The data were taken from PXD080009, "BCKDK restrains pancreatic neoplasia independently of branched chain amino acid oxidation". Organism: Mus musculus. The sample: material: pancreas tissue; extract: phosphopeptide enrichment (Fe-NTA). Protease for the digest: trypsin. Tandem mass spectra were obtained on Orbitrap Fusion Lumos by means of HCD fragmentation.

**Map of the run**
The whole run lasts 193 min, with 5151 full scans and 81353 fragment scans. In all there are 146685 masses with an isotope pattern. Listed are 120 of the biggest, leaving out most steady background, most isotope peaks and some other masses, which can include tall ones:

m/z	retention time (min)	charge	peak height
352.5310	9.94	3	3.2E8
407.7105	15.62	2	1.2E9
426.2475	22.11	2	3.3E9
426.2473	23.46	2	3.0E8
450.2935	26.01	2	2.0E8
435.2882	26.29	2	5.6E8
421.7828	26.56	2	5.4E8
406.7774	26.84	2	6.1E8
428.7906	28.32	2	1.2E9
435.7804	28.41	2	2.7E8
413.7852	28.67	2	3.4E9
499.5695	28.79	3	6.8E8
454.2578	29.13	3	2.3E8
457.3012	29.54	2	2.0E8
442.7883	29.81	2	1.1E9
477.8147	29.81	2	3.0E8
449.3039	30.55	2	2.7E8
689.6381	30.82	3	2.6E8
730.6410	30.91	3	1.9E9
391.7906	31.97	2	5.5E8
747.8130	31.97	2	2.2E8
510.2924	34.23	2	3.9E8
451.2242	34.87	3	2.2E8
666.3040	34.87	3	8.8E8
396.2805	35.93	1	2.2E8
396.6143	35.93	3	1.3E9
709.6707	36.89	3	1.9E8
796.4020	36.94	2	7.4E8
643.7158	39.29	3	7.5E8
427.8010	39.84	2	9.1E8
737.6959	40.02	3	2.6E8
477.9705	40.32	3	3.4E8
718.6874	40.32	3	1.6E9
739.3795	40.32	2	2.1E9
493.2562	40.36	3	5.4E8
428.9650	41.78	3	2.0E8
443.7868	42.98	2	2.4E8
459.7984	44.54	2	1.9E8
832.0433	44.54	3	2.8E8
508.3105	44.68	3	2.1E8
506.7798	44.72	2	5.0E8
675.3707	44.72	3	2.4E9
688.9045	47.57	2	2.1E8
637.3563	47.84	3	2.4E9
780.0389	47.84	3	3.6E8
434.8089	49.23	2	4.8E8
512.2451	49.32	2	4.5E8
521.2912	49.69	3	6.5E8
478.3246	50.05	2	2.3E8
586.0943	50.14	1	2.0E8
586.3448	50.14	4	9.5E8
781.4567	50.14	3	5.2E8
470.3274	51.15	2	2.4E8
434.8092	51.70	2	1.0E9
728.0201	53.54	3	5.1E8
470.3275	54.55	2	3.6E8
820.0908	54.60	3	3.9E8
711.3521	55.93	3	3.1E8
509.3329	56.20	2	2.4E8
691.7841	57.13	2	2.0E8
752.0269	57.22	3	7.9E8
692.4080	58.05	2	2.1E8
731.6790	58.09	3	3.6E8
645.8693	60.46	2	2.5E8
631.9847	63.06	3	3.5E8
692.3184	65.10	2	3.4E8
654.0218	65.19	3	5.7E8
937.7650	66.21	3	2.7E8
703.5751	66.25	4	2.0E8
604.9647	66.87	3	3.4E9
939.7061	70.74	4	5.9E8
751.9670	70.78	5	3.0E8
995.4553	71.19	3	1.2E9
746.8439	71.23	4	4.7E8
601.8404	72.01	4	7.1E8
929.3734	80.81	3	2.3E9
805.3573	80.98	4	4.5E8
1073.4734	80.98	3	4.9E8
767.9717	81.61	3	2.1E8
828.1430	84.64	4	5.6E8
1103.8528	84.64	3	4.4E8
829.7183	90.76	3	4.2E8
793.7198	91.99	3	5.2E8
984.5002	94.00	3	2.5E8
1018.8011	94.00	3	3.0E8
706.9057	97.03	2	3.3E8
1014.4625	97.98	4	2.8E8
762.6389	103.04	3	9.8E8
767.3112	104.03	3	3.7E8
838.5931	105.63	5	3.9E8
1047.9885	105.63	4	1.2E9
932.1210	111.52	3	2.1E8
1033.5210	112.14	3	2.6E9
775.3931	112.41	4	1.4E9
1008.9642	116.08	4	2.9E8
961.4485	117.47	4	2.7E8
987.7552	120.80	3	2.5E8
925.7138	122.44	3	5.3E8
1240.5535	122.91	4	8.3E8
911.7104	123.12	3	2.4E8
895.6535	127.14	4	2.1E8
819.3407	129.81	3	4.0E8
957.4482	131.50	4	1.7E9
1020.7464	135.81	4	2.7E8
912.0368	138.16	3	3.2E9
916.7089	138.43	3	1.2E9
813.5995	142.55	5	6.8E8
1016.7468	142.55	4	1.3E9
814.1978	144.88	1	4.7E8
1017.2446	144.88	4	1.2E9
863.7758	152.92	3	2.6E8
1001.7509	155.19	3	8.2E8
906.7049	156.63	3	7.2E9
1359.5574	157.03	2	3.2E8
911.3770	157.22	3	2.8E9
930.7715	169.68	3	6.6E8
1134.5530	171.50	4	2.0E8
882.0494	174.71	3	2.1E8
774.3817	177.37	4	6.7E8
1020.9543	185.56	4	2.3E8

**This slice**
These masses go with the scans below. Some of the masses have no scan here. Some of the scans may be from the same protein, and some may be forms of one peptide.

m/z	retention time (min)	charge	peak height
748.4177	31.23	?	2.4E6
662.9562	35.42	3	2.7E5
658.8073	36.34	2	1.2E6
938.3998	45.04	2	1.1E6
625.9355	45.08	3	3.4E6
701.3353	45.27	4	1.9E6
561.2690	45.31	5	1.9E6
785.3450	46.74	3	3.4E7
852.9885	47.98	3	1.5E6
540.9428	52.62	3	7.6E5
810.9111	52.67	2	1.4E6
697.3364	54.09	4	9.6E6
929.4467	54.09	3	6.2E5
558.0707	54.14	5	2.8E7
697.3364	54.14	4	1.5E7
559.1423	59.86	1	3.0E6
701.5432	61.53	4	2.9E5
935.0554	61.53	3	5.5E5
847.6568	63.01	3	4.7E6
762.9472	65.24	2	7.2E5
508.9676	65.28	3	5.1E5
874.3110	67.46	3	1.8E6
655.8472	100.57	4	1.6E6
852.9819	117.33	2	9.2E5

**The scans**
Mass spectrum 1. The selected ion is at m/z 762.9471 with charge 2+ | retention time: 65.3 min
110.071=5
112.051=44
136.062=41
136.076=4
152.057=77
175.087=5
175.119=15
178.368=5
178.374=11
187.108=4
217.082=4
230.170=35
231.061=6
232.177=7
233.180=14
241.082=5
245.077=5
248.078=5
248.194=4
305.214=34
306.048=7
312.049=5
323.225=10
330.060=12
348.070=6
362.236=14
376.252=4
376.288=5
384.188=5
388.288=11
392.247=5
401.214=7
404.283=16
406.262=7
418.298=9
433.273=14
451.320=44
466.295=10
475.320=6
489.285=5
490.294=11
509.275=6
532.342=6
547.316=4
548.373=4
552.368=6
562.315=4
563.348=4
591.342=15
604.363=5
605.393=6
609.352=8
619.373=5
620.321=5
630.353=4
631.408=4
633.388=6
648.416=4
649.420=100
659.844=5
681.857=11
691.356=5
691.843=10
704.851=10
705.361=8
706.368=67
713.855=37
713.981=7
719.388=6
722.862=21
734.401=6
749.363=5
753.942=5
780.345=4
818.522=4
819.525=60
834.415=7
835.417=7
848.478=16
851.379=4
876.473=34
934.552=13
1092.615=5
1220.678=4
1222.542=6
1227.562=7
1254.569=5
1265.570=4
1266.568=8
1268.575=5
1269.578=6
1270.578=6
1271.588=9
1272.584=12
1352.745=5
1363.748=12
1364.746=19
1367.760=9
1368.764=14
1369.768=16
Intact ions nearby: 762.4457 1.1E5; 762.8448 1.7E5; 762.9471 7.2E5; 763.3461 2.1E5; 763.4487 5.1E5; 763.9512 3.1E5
Call: [TMTpro]-GAGTN[Deamidated]GLPTK[TMTpro], 99%
Identified fragments: 305.214: intact tag; 362.236: b1; 433.273: b2; 451.320: y1; 490.294: b3; 552.368: y2; 563.348: a4; 591.342: b4; 631.408: y3-18; 649.420: y3; 706.368: b5; 753.942: p-18^2; 819.525: y5; 848.478: a7; 876.473: b7; 934.552: y6; 1092.615: y8

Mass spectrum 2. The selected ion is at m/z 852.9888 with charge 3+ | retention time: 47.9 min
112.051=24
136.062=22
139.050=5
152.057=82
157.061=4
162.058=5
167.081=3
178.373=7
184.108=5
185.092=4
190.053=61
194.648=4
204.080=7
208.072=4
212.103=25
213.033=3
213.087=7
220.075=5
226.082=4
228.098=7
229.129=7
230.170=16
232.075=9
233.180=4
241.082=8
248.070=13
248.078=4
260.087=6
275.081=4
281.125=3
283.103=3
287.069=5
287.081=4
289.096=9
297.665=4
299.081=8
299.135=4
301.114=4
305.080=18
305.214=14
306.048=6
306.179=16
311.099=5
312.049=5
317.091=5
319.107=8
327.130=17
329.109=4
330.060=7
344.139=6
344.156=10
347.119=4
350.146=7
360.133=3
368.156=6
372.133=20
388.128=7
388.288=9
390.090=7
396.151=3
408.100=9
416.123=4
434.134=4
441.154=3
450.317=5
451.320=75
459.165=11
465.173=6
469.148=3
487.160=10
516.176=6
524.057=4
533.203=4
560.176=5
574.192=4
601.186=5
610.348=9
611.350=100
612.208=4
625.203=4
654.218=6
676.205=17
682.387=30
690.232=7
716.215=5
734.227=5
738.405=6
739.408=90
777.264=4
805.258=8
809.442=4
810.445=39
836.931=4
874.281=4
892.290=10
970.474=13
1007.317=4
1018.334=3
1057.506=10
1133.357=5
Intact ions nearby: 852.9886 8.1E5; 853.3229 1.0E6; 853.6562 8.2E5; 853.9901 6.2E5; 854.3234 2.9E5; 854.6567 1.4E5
Call: [Acetyl]-M[Oxidation]DPNC[Carbamidomethyl]SC[Carbamidomethyl]ASDGSC[Carbamidomethyl]SC[Carbamidomethyl]AGAC[Carbamidomethyl]K[TMTpro], 99%
Identified fragments: 162.058: a1; 184.108: int. PN-28; 185.092: int. DP-28; 190.053: b1; 204.080: int. C[Carbamidomethyl]A-28; 212.103: int. PN; 213.087: int. DP; 220.075: int. C[Carbamidomethyl]S-28; 232.075: int. C[Carbamidomethyl]A; 241.082: b2-64; 248.070: int. C[Carbamidomethyl]S; 260.087: int. SDG; 275.081: int. NC[Carbamidomethyl]; 287.069: b2-18; 289.096: int. C[Carbamidomethyl]AG; 297.665: y2-17^2; 305.080: b2; 305.214: intact tag; 306.179: y2^2; 319.107: int. SC[Carbamidomethyl]A; 327.130: int. DPN; 347.119: int. SDGS; 360.133: int. C[Carbamidomethyl]AGA; 372.133: int. PNC[Carbamidomethyl]; 390.090: int. C[Carbamidomethyl]SC[Carbamidomethyl]-18; 408.100: int. C[Carbamidomethyl]SC[Carbamidomethyl]; 434.134: int. C[Carbamidomethyl]ASD; 451.320: y1; 459.165: int. PNC[Carbamidomethyl]S; 487.160: int. DPNC[Carbamidomethyl]; 516.176: b4; 611.350: y2; 612.208: b5-64; 676.205: b5; 682.387: y3; 690.232: int. PNC[Carbamidomethyl]SC[Carbamidomethyl]A; 739.408: y4; 810.445: y5; 970.474: y6; 1057.506: y7

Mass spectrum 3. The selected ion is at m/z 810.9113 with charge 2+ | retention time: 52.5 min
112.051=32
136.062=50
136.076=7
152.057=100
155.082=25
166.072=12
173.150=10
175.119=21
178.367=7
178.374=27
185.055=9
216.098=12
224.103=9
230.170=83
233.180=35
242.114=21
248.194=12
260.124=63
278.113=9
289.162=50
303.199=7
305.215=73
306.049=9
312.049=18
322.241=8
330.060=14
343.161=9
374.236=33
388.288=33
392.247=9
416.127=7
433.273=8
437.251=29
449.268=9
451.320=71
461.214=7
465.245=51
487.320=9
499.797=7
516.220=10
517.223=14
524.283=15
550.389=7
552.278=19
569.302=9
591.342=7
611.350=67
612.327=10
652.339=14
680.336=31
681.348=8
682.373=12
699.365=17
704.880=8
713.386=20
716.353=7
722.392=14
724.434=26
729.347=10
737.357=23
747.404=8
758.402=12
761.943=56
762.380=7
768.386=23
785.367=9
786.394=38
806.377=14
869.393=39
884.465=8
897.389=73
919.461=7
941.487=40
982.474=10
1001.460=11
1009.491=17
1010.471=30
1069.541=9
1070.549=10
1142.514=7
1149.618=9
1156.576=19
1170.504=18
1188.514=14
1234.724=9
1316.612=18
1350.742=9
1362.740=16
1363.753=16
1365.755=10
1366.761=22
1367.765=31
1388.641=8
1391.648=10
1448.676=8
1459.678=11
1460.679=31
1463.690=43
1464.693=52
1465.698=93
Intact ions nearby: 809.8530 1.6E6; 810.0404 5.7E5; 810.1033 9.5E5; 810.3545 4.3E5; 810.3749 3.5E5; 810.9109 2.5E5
Call: [TMTpro]-C[Carbamidomethyl]SQGC[Carbamidomethyl]IC[Carbamidomethyl]K[TMTpro], 99%
Identified fragments: 305.215: intact tag; 437.251: a1; 451.320: y1; 465.245: b1; 524.283: a2; 552.278: b2; 611.350: y2; 652.339: a3; 680.336: b3; 724.434: y3; 737.357: b4; 869.393: a5; 884.465: y4; 897.389: b5; 941.487: y5; 982.474: a6; 1010.471: b6; 1069.541: y6; 1070.549: y6 13C; 1142.514: a7; 1156.576: y7; 1170.504: b7

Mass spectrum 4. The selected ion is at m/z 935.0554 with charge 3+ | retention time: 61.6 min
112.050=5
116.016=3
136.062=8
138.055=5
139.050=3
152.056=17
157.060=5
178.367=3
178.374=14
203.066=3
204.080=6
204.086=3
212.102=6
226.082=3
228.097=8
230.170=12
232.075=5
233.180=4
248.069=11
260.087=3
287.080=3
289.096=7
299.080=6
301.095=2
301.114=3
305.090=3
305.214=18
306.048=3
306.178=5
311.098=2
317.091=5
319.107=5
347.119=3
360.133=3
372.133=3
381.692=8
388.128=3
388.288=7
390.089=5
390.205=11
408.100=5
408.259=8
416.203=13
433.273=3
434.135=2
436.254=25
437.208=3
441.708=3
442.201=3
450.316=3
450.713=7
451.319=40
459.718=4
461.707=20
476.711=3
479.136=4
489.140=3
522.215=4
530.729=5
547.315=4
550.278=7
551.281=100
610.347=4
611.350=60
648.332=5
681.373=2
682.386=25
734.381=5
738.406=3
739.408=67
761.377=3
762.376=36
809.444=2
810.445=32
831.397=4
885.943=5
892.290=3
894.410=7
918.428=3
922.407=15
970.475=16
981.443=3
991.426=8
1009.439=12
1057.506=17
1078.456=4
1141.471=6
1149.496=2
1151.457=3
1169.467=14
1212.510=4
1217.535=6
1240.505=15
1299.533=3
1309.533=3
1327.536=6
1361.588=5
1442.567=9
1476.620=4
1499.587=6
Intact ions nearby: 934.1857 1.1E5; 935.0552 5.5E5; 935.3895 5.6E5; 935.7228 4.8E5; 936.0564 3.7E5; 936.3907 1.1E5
Relative to scan 2, the neutral mass is about 246.20 Da heavier. Recurring here: scan 2's y1, y2, y2^2, y3, y4, y5, y6 and y7. Shifted by that mass: scan 2's b1 to 436.254, b2 to 551.281, b4 to 762.376, b5 to 922.407.
Call: [TMTpro]-MDPNC[Carbamidomethyl]SC[Carbamidomethyl]ASDGSC[Carbamidomethyl]SC[Carbamidomethyl]AGAC[Carbamidomethyl]K[TMTpro], 99%
Identified fragments: 203.066: int. SD; 204.080: int. C[Carbamidomethyl]A-28; 212.102: int. PN; 232.075: int. C[Carbamidomethyl]A; 248.069: int. C[Carbamidomethyl]S; 260.087: int. SDG; 287.080: int. GSC[Carbamidomethyl]-18; 289.096: int. C[Carbamidomethyl]AG; 301.095: int. SC[Carbamidomethyl]A-18; 305.090: int. GSC[Carbamidomethyl]; 305.214: intact tag; 306.178: y2^2; 319.107: int. SC[Carbamidomethyl]A; 347.119: int. SDGS; 360.133: int. C[Carbamidomethyl]AGA; 372.133: int. PNC[Carbamidomethyl]; 390.089: int. C[Carbamidomethyl]SC[Carbamidomethyl]-18; 408.100: int. C[Carbamidomethyl]SC[Carbamidomethyl]; 408.259: a1; 434.135: int. C[Carbamidomethyl]ASD; 436.254: b1; 451.319: y1; 479.136: int. C[Carbamidomethyl]SC[Carbamidomethyl]A; 551.281: b2; 611.350: y2; 648.332: b3; 682.386: y3; 734.381: a4; 739.408: y4; 762.376: b4; 810.445: y5; 894.410: a5; 922.407: b5; 970.475: y6; 981.443: a6; 991.426: b6-18; 1009.439: b6; 1057.506: y7; 1141.471: a7; 1151.457: b7-18; 1169.467: b7; 1212.510: a8; 1217.535: y8; 1240.505: b8; 1309.533: b9-18; 1327.536: b9; 1361.588: y10; 1442.567: b10; 1476.620: y11; 1499.587: b11

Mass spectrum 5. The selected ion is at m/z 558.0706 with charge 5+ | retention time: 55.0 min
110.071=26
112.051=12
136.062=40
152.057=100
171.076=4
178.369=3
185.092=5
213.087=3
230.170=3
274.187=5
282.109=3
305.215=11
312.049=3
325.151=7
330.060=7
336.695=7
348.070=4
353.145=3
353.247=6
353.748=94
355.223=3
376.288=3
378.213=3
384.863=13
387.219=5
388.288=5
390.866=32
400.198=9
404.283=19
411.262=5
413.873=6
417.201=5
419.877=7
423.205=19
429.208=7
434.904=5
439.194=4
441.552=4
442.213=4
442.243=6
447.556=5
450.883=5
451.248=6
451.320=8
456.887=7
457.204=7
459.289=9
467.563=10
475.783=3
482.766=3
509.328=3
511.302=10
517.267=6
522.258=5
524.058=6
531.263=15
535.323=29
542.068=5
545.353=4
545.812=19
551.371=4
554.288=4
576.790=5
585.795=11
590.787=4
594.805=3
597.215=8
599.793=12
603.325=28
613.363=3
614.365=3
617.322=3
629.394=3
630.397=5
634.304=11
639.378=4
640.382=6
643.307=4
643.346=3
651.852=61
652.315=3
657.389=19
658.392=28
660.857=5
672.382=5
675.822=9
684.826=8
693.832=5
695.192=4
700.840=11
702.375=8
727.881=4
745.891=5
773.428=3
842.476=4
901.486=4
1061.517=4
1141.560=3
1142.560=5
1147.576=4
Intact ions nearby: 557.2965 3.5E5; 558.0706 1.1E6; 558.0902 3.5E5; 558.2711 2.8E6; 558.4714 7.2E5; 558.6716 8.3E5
Call: [TMTpro]-VMHTQC[Carbamidomethyl]HSTPDS[Phospho]AEDVRK[TMTpro], 99%
Identified fragments: 110.071: immonium H; 185.092: int. PD-28; 213.087: int. PD; 305.215: intact tag; 336.695: b3^2; 353.748: y3^2; 376.288: a1; 378.213: b4-18^2; 387.219: b4^2; 400.198: b7^3; 404.283: b1; 411.262: y4^2; 429.208: b8^3; 442.243: b5-18^2; 451.248: b5^2; 451.320: y1; 467.563: y9^3; 475.783: y5^2; 511.302: y6^2; 522.258: b6-18^2; 531.263: b6^2; 535.323: b2; 545.812: y7-98^2; 585.795: y7-18^2; 590.787: b7-18^2; 594.805: y7^2; 599.793: b7^2; 603.325: y8-98^2; 634.304: b8-18^2; 643.307: b8^2; 651.852: y9-98^2; 652.315: y8^2; 672.382: b3; 684.826: b9-18^2; 693.832: b9^2; 695.192: int. PDS[Phospho]AED; 700.840: y9^2; 702.375: y10-98^2; 745.891: y11-98^2; 773.428: b4; 901.486: b5; 1061.517: b6

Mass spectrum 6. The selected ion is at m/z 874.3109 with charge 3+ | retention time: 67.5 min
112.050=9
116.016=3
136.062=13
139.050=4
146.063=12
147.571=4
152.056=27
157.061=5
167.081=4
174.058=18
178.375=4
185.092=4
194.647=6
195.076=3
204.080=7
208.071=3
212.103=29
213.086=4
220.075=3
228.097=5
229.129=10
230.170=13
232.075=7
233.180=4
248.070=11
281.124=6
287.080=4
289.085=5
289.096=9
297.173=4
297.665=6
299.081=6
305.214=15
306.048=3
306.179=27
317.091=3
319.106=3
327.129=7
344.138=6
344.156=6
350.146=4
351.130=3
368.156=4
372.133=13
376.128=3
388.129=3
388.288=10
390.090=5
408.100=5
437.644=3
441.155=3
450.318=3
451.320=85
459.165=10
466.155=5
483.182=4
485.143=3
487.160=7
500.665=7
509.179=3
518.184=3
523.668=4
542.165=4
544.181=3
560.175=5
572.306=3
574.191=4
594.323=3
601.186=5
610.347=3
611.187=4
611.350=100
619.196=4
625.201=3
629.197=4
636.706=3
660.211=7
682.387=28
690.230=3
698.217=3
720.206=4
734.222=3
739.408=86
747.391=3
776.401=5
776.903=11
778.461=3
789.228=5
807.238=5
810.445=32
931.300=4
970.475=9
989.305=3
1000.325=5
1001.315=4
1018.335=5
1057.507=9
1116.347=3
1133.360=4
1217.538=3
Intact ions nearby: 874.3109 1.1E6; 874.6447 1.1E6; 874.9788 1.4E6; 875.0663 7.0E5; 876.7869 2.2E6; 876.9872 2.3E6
Call: [Acetyl]-MDPNC[Carbamidomethyl]SC[Carbamidomethyl]ASDGS[Phospho]C[Carbamidomethyl]SC[Carbamidomethyl]AGAC[Carbamidomethyl]K[TMTpro], 50%; or [Acetyl]-MDPNC[Carbamidomethyl]SC[Carbamidomethyl]AS[Phospho]DGSC[Carbamidomethyl]SC[Carbamidomethyl]AGAC[Carbamidomethyl]K[TMTpro], 25%; or [Acetyl]-MDPNC[Carbamidomethyl]S[Phospho]C[Carbamidomethyl]ASDGSC[Carbamidomethyl]SC[Carbamidomethyl]AGAC[Carbamidomethyl]K[TMTpro], 20%
Identified fragments (first sequence): 146.063: a1; 174.058: b1; 185.092: int. DP-28; 204.080: int. C[Carbamidomethyl]A-28; 212.103: int. PN; 213.086: int. DP; 220.075: int. C[Carbamidomethyl]S-28; 232.075: int. C[Carbamidomethyl]A; 248.070: int. C[Carbamidomethyl]S; 289.085: b2; 289.096: int. C[Carbamidomethyl]AG; 297.665: y2-17^2; 305.214: intact tag; 306.179: y2^2; 319.106: int. SC[Carbamidomethyl]A; 327.129: int. DPN; 372.133: int. PNC[Carbamidomethyl]; 376.128: int. SC[Carbamidomethyl]AG; 390.090: int. C[Carbamidomethyl]SC[Carbamidomethyl]-18; 408.100: int. C[Carbamidomethyl]SC[Carbamidomethyl]; 451.320: y1; 459.165: int. PNC[Carbamidomethyl]S; 487.160: int. DPNC[Carbamidomethyl]; 594.323: y2-17; 611.350: y2; 619.196: int. PNC[Carbamidomethyl]SC[Carbamidomethyl]; 660.211: b5; 682.387: y3; 690.230: int. PNC[Carbamidomethyl]SC[Carbamidomethyl]A; 739.408: y4; 810.445: y5; 970.475: y6; 1057.507: y7; 1217.538: y8

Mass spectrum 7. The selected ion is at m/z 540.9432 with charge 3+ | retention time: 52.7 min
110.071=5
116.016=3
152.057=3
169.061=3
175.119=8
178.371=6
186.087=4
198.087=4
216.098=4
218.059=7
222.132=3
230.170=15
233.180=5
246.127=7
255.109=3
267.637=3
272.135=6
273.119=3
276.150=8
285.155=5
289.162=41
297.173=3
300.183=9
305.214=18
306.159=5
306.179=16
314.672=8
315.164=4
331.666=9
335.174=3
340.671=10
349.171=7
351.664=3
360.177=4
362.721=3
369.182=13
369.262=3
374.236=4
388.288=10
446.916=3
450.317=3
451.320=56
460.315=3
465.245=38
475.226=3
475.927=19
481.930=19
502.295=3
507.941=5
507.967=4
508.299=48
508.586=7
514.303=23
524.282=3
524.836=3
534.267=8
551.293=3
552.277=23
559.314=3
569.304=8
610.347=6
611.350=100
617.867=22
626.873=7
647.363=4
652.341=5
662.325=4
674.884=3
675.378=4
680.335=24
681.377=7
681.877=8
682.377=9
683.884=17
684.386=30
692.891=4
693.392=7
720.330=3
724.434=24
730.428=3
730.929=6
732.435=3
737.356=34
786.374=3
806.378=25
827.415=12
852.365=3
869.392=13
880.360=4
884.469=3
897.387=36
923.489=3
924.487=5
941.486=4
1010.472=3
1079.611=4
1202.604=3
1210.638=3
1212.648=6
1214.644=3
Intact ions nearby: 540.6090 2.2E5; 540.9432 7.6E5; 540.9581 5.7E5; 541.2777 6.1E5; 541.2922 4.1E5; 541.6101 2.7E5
The same neutral mass as scan 3, in a different charge state and at about the same time. Recurring here: scan 3's b4, b5, b6, y1, y2, y3, y4 and y5.
Call: [TMTpro]-C[Carbamidomethyl]SQGC[Carbamidomethyl]IC[Carbamidomethyl]K[TMTpro], 99%
Identified fragments: 255.109: int. SQG-18; 273.119: int. SQG; 305.214: intact tag; 306.179: y2^2; 362.721: y3^2; 451.320: y1; 465.245: b1; 524.282: a2; 534.267: b2-18; 552.277: b2; 611.350: y2; 652.341: a3; 662.325: b3-18; 680.335: b3; 720.330: b4-17; 724.434: y3; 737.356: b4; 869.392: a5; 880.360: b5-17; 884.469: y4; 897.387: b5; 941.486: y5; 1010.472: b6

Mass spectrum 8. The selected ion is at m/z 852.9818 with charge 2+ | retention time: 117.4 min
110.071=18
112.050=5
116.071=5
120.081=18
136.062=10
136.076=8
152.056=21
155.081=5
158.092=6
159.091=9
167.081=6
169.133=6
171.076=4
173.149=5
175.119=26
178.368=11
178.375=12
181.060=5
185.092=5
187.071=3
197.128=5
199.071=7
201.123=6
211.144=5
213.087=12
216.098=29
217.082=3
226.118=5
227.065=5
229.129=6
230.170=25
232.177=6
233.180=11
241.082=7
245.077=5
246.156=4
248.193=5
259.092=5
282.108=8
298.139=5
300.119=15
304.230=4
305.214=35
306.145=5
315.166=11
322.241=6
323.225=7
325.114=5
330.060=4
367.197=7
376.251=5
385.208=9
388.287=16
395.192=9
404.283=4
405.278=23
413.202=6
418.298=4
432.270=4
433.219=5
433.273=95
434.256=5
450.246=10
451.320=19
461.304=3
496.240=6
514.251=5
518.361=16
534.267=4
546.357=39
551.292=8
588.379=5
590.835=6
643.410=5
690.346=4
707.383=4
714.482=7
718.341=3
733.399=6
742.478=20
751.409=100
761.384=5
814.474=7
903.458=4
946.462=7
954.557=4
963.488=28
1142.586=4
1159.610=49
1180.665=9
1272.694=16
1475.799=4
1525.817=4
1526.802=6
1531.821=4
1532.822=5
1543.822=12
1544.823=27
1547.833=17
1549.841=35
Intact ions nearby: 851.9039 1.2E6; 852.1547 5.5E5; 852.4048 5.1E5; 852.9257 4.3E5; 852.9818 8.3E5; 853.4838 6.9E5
Call: [TMTpro]-QLPVPDSITGFAR, 99%
Identified fragments: 120.081: immonium F; 158.092: y1-17; 169.133: int. PV-28; 175.119: y1; 185.092: int. PD-28; 197.128: int. PV; 201.123: int. SI; 211.144: int. LP; 213.087: int. PD; 229.129: y2-17; 246.156: y2; 282.108: int. PDS-18; 300.119: int. PDS; 305.214: intact tag; 306.145: int. TGF; 405.278: a1; 413.202: int. PDSI; 433.219: y4-17; 433.273: b1; 450.246: y4; 496.240: int. PVPDS; 514.251: int. PDSIT; 518.361: a2; 534.267: y5-17; 546.357: b2; 551.292: y5; 643.410: b3; 714.482: a4; 733.399: y7-18; 742.478: b4; 751.409: y7; 946.462: y9-17; 954.557: b6; 963.488: y9; 1142.586: y11-17; 1159.610: y11; 1272.694: y12

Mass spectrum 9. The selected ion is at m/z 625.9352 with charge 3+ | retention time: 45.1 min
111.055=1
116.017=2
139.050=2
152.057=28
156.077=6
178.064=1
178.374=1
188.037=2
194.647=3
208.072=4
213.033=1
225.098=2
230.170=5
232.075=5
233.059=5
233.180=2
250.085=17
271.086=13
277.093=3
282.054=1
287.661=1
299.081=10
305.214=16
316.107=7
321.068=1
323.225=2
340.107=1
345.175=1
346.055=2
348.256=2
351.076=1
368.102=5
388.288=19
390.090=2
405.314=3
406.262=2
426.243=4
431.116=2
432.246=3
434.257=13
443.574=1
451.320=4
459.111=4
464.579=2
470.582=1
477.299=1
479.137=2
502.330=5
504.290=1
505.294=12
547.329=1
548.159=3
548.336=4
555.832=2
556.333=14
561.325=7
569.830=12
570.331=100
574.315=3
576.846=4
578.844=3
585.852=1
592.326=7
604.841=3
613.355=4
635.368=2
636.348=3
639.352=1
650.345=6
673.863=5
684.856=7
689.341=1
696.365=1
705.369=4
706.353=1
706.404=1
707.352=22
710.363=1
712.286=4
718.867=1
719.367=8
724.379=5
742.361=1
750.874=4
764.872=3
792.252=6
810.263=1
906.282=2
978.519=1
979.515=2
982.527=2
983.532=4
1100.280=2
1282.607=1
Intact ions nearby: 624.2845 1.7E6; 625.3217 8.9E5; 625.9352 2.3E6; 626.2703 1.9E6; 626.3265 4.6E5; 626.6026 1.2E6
Call: [TMTpro]-EASDK[TMTpro]C[Carbamidomethyl]S[Phospho]C[Carbamidomethyl]C[Carbamidomethyl]A, 98%
Identified fragments: 232.075: y2-18; 250.085: y2; 305.214: intact tag; 406.262: a1; 434.257: b1; 477.299: a2; 479.137: y4-98; 505.294: b2; 561.325: b5-18^2; 570.331: b5^2; 574.315: b3-18; 592.326: b3; 635.368: int. SDK[TMTpro]; 650.345: b6^2; 684.856: b7-98^2; 689.341: b4-18; 706.404: int. ASDK[TMTpro]; 707.352: b4; 764.872: b8-98^2

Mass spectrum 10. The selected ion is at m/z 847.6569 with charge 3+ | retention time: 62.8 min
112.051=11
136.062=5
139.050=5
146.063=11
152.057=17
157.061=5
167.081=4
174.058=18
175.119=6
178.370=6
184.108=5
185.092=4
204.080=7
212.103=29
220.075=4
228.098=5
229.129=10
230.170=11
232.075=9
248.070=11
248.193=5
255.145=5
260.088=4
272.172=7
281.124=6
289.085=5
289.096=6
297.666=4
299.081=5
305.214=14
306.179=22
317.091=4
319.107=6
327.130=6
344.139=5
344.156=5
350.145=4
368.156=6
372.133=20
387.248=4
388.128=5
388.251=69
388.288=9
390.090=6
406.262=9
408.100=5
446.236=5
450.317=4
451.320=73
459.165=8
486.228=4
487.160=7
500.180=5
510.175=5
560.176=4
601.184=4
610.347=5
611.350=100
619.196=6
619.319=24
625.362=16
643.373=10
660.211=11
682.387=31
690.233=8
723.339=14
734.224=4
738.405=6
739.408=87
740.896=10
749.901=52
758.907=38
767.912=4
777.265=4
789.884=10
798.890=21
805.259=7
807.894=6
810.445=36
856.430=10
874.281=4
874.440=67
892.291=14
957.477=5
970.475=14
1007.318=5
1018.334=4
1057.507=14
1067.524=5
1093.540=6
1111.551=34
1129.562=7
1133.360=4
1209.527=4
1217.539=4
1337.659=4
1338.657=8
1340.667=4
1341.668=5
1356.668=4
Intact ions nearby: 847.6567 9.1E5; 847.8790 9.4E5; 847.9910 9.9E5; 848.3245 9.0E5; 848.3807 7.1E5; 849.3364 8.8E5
Relative to scan 2, the neutral mass is about 16.00 Da lighter. Shared peaks include scan 2's y1, y2, y2^2, y3, y4, y5, y6 and y7. Shifted by that mass: that scan's b1 to 174.058, b2 to 289.085, b4 to 500.180, b5 to 660.211.
Call: [Acetyl]-MDPNC[Carbamidomethyl]SC[Carbamidomethyl]ASDGSC[Carbamidomethyl]SC[Carbamidomethyl]AGAC[Carbamidomethyl]K[TMTpro], 99%
Identified fragments: 146.063: a1; 174.058: b1; 260.088: int. SDG; 289.085: b2; 289.096: int. C[Carbamidomethyl]AG; 297.666: y2-17^2; 305.214: intact tag; 306.179: y2^2; 319.107: int. SC[Carbamidomethyl]A; 327.130: int. DPN; 372.133: int. PNC[Carbamidomethyl]; 390.090: int. C[Carbamidomethyl]SC[Carbamidomethyl]-18; 408.100: int. C[Carbamidomethyl]SC[Carbamidomethyl]; 451.320: y1; 459.165: int. PNC[Carbamidomethyl]S; 487.160: int. DPNC[Carbamidomethyl]; 500.180: b4; 611.350: y2; 619.196: int. PNC[Carbamidomethyl]SC[Carbamidomethyl]; 660.211: b5; 682.387: y3; 690.233: int. PNC[Carbamidomethyl]SC[Carbamidomethyl]A; 739.408: y4; 810.445: y5; 970.475: y6; 1057.507: y7; 1217.539: y8

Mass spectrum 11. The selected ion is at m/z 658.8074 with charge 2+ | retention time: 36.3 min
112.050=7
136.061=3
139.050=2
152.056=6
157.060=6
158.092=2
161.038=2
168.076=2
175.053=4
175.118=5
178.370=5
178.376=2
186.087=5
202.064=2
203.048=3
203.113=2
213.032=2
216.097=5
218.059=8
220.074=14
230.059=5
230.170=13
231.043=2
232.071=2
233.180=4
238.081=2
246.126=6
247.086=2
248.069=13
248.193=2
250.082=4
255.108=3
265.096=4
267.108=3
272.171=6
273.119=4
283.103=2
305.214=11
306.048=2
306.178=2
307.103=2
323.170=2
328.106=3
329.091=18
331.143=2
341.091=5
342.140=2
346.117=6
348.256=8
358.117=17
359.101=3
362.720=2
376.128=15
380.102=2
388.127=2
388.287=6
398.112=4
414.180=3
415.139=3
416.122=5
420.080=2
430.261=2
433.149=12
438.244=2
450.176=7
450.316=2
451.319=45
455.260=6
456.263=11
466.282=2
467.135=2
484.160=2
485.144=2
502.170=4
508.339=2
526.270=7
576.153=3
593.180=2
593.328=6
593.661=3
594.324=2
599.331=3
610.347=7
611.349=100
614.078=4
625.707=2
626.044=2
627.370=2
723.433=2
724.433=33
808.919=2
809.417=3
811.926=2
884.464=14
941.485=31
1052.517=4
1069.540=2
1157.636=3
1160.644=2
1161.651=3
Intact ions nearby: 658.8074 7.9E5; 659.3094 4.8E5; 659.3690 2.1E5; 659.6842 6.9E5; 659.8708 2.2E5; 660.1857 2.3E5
Against scan 7, this peptide measures about 304.21 Da lighter. The peaks in common include scan 7's y1, y2, y3, y4 and y5. Moved by the same mass: that scan's b2 to 248.069, b3 to 376.128, b4 to 433.149, b5 to 593.180.
Call: C[Carbamidomethyl]SQGC[Carbamidomethyl]IC[Carbamidomethyl]K[TMTpro], 99%
Identified fragments: 158.092: int. QG-28; 186.087: int. QG; 216.097: int. SQ; 218.059: int. GC[Carbamidomethyl]; 220.074: a2; 230.059: b2-18; 248.069: b2; 255.108: int. SQG-18; 273.119: int. SQG; 305.214: intact tag; 331.143: int. GC[Carbamidomethyl]I; 346.117: int. QGC[Carbamidomethyl]; 358.117: b3-18; 359.101: b3-17; 376.128: b3; 415.139: b4-18; 416.122: b4-17; 433.149: b4; 451.319: y1; 576.153: b5-17; 593.180: b5; 594.324: y2-17; 611.349: y2; 724.433: y3; 884.464: y4; 941.485: y5; 1052.517: y6-17; 1069.540: y6

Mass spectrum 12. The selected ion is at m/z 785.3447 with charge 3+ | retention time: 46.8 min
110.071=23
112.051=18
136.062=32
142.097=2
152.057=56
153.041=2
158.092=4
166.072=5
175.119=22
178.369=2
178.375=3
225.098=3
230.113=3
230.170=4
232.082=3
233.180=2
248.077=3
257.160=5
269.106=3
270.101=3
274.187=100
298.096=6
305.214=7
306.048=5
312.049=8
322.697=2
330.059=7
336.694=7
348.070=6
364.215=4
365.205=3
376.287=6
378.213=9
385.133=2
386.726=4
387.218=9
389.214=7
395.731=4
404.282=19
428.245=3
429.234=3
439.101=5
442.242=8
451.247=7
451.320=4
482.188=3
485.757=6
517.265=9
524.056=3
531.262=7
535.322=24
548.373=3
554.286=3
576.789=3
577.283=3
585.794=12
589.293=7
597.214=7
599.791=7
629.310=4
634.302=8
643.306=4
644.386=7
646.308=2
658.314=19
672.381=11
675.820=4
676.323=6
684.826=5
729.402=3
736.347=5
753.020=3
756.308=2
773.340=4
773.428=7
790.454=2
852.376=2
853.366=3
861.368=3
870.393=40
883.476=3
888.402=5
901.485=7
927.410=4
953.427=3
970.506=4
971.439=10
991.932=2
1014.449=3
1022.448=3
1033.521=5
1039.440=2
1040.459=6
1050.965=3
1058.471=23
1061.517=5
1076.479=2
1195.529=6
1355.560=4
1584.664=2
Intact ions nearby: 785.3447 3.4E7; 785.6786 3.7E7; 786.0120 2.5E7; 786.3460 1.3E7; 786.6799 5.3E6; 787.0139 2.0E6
Relative to scan 5, the neutral mass is about 432.30 Da lighter. The peaks in common include that scan's b4, b4^2, b5, b5^2, b6, b6^2, b7^2 and b8^2.
Call: [TMTpro]-VMHTQC[Carbamidomethyl]HST[Phospho]PDSAEDVR, 80%; or [TMTpro]-VMHTQC[Carbamidomethyl]HSTPDS[Phospho]AEDVR, 15%; or [TMTpro]-VMHTQC[Carbamidomethyl]HS[Phospho]TPDSAEDVR, 5%
Identified fragments (first sequence): 110.071: immonium H; 158.092: y1-17; 175.119: y1; 225.098: int. HS; 230.113: int. TQ; 257.160: y2-17; 269.106: int. MH; 270.101: int. C[Carbamidomethyl]H-28; 274.187: y2; 298.096: int. C[Carbamidomethyl]H; 305.214: intact tag; 336.694: b3^2; 376.287: a1; 378.213: b4-18^2; 387.218: b4^2; 389.214: y3; 404.282: b1; 442.242: b5-18^2; 451.247: b5^2; 531.262: b6^2; 535.322: b2; 589.293: y5; 599.791: b7^2; 634.302: b8-18^2; 643.306: b8^2; 644.386: a3; 658.314: y6-18; 672.381: b3; 676.323: y6; 684.826: b9-98^2; 773.340: y7-18; 773.428: b4; 861.368: y15-98^2; 870.393: y8-18; 883.476: b5-18; 888.402: y8; 901.485: b5; 971.439: y9-98; 991.932: b15-98^2; 1033.521: a6; 1058.471: y10-98; 1061.517: b6; 1195.529: y11-98; 1355.560: y12-98; 1584.664: y14-98

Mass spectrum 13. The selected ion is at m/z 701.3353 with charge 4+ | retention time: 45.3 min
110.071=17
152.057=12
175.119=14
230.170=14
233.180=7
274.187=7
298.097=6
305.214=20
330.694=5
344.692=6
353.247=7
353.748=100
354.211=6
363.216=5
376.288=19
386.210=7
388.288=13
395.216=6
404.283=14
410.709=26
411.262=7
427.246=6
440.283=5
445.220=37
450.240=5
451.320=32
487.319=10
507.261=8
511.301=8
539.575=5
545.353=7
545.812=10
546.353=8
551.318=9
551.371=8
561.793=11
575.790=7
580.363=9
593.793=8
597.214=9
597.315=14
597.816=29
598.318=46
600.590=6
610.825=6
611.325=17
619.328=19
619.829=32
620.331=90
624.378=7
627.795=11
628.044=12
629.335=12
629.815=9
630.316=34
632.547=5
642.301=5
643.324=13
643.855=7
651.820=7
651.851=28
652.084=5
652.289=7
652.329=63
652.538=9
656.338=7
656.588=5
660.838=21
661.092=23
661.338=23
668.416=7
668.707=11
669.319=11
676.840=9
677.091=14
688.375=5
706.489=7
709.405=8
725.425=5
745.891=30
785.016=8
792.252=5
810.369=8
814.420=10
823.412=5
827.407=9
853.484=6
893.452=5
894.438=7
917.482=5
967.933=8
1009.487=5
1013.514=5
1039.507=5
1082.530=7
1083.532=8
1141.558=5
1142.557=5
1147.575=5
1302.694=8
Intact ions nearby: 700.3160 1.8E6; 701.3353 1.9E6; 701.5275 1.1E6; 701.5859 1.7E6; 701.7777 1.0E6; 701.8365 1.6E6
Relative to scan 5, the neutral mass is about 16.00 Da heavier. The peaks in common include that scan's b1, y1, y3^2, y4^2 and y6^2. Moved by the same mass, divided by the ion's charge: that scan's b2 to 551.318, b3 to 688.375, b3^2 to 344.692, b4^2 to 395.216, b5 to 917.482.
Call: [TMTpro]-VM[Oxidation]HTQC[Carbamidomethyl]HSTPDS[Phospho]AEDVRK[TMTpro], 95%
Identified fragments: 110.071: immonium H; 305.214: intact tag; 344.692: b3^2; 353.748: y3^2; 376.288: a1; 386.210: b4-18^2; 395.216: b4^2; 404.283: b1; 411.262: y4^2; 450.240: b5-18^2; 451.320: y1; 487.319: b2-64; 511.301: y6^2; 545.812: y7-98^2; 551.318: b2; 624.378: b3-64; 642.301: b8-18^2; 651.851: y9-98^2; 676.840: p-98^4; 677.091: p-98^4 13C; 688.375: b3; 706.489: y3; 725.425: b4-64; 745.891: y11-98^2; 814.420: y12-98^2; 853.484: b5-64; 894.438: y13-98^2; 917.482: b5; 1013.514: b6-64; 1302.694: y9-98

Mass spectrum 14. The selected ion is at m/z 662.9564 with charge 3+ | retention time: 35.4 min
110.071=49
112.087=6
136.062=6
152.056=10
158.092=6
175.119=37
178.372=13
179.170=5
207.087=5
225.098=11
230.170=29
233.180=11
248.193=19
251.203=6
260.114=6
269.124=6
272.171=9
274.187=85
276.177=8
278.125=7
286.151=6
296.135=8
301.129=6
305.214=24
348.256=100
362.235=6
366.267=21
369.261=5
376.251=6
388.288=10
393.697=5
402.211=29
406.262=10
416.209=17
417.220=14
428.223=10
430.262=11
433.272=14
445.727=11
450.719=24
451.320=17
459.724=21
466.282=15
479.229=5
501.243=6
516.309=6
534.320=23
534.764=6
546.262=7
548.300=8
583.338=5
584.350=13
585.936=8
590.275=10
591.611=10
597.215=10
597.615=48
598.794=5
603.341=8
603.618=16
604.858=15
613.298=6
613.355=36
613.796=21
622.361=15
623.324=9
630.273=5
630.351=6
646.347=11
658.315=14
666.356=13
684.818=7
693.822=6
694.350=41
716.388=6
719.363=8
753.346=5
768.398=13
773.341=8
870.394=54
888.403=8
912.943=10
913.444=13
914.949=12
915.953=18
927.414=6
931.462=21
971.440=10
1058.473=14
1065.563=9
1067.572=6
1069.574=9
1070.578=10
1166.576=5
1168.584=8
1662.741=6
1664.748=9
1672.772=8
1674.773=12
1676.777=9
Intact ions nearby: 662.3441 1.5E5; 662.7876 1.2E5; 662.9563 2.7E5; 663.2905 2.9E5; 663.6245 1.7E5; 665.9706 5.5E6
Call: [TMTpro]-TQC[Carbamidomethyl]HSTPDS[Phospho]AEDVR, 75%; or [TMTpro]-TQC[Carbamidomethyl]HST[Phospho]PDSAEDVR, 20%; or [TMTpro]-TQC[Carbamidomethyl]HS[Phospho]TPDSAEDVR, 5%
Identified fragments (first sequence): 110.071: immonium H; 112.087: immonium R-17; 158.092: y1-17; 175.119: y1; 274.187: y2; 305.214: intact tag; 406.262: b1; 416.209: b4^2; 450.719: b5-18^2; 459.724: b5^2; 501.243: b6-18^2; 516.309: b2-18; 534.320: b2; 658.315: y6-98; 666.356: a3; 694.350: b3; 773.341: y7-98; 870.394: y8-98; 971.440: y9-98; 1058.473: y10-98

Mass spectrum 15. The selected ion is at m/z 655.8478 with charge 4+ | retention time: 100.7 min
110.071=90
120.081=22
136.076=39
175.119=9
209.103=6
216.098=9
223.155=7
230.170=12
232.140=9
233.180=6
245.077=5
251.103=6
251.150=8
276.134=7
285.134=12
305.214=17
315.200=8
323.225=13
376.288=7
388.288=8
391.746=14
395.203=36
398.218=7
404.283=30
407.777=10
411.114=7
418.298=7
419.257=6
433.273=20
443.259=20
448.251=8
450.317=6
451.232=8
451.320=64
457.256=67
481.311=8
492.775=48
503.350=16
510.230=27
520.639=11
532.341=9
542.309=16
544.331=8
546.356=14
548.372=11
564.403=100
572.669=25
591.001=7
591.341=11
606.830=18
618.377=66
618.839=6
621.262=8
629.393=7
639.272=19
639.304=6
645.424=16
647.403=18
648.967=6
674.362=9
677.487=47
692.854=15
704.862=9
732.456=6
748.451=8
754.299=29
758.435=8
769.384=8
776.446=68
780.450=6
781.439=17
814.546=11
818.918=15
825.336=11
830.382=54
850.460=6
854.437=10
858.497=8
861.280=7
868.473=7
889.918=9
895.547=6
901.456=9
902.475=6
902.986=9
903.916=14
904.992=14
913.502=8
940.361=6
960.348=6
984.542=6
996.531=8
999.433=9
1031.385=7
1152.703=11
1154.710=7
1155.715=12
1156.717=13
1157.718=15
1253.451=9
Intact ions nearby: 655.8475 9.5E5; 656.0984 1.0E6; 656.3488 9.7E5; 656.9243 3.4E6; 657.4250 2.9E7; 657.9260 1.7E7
Call: [TMTpro]-QLTEHAVEGDC[Carbamidomethyl]DFHILK[TMTpro], 99%
Identified fragments: 110.071: immonium H; 120.081: immonium F; 209.103: int. HA; 223.155: int. HI-28; 251.150: int. HI; 285.134: int. FH; 305.214: intact tag; 398.218: int. FHI; 407.777: y4^2; 433.273: b1; 448.251: b5-18^2; 451.320: y1; 457.256: b5^2; 481.311: y5^2; 492.775: b6^2; 542.309: b7^2; 546.356: b2; 564.403: y2; 606.830: b8^2; 618.839: y7^2; 629.393: b3-18; 647.403: b3; 677.487: y3; 692.854: b10^2; 704.862: y9^2; 748.451: a4; 758.435: b4-18; 769.384: y10^2; 776.446: b4; 814.546: y4; 818.918: y11^2; 830.382: b12^2; 854.437: y12^2; 903.916: b13^2; 913.502: b5; 984.542: b6

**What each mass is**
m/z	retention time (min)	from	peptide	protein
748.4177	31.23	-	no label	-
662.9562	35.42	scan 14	[TMTpro]-TQC[Carbamidomethyl]HSTPDS[Phospho]AEDVR (site uncertain)	Ahsg
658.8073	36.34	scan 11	C[Carbamidomethyl]SQGC[Carbamidomethyl]IC[Carbamidomethyl]K[TMTpro]	Mt2
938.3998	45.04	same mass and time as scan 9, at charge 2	[TMTpro]-EASDK[TMTpro]C[Carbamidomethyl]S[Phospho]C[Carbamidomethyl]C[Carbamidomethyl]A	Mt2
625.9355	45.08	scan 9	[TMTpro]-EASDK[TMTpro]C[Carbamidomethyl]S[Phospho]C[Carbamidomethyl]C[Carbamidomethyl]A	Mt2
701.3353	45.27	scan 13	[TMTpro]-VM[Oxidation]HTQC[Carbamidomethyl]HSTPDS[Phospho]AEDVRK[TMTpro]	Ahsg
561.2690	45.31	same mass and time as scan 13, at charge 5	[TMTpro]-VM[Oxidation]HTQC[Carbamidomethyl]HSTPDS[Phospho]AEDVRK[TMTpro]	Ahsg
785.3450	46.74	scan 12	[TMTpro]-VMHTQC[Carbamidomethyl]HST[Phospho]PDSAEDVR (site uncertain)	Ahsg
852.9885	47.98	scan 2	[Acetyl]-M[Oxidation]DPNC[Carbamidomethyl]SC[Carbamidomethyl]ASDGSC[Carbamidomethyl]SC[Carbamidomethyl]AGAC[Carbamidomethyl]K[TMTpro]	Mt2
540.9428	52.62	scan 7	[TMTpro]-C[Carbamidomethyl]SQGC[Carbamidomethyl]IC[Carbamidomethyl]K[TMTpro]	Mt2
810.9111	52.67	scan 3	[TMTpro]-C[Carbamidomethyl]SQGC[Carbamidomethyl]IC[Carbamidomethyl]K[TMTpro]	Mt2
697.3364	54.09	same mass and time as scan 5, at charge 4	[TMTpro]-VMHTQC[Carbamidomethyl]HSTPDS[Phospho]AEDVRK[TMTpro]	Ahsg
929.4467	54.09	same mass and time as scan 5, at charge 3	[TMTpro]-VMHTQC[Carbamidomethyl]HSTPDS[Phospho]AEDVRK[TMTpro]	Ahsg
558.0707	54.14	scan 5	[TMTpro]-VMHTQC[Carbamidomethyl]HSTPDS[Phospho]AEDVRK[TMTpro]	Ahsg
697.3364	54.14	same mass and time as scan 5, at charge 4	[TMTpro]-VMHTQC[Carbamidomethyl]HSTPDS[Phospho]AEDVRK[TMTpro]	Ahsg
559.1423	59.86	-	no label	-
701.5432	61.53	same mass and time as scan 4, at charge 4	[TMTpro]-MDPNC[Carbamidomethyl]SC[Carbamidomethyl]ASDGSC[Carbamidomethyl]SC[Carbamidomethyl]AGAC[Carbamidomethyl]K[TMTpro]	Mt2
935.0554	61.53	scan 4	[TMTpro]-MDPNC[Carbamidomethyl]SC[Carbamidomethyl]ASDGSC[Carbamidomethyl]SC[Carbamidomethyl]AGAC[Carbamidomethyl]K[TMTpro]	Mt2
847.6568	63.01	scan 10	[Acetyl]-MDPNC[Carbamidomethyl]SC[Carbamidomethyl]ASDGSC[Carbamidomethyl]SC[Carbamidomethyl]AGAC[Carbamidomethyl]K[TMTpro]	Mt2
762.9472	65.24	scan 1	[TMTpro]-GAGTN[Deamidated]GLPTK[TMTpro]	UPF0729 protein C18orf32 homolog (Q91WE4)
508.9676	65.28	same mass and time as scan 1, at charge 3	[TMTpro]-GAGTN[Deamidated]GLPTK[TMTpro]	UPF0729 protein C18orf32 homolog (Q91WE4)
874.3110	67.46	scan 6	[Acetyl]-MDPNC[Carbamidomethyl]SC[Carbamidomethyl]ASDGS[Phospho]C[Carbamidomethyl]SC[Carbamidomethyl]AGAC[Carbamidomethyl]K[TMTpro] (site uncertain)	Mt2
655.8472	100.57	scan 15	[TMTpro]-QLTEHAVEGDC[Carbamidomethyl]DFHILK[TMTpro]	Ahsg
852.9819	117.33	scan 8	[TMTpro]-QLPVPDSITGFAR	Cisd2

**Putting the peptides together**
- Scans 2, 3, 4, 6, 7, 9, 10 and 11: 3 peptides of Metallothionein-2 (Mt2, P02798). These scans cover residues 1-20 and 44-61 of its 61 residues.
- Scans 5, 12, 13, 14 and 15: 4 peptides of Alpha-2-HS-glycoprotein (Ahsg, P29699). These scans cover residues 104-120 and 127-144 of its 345 residues.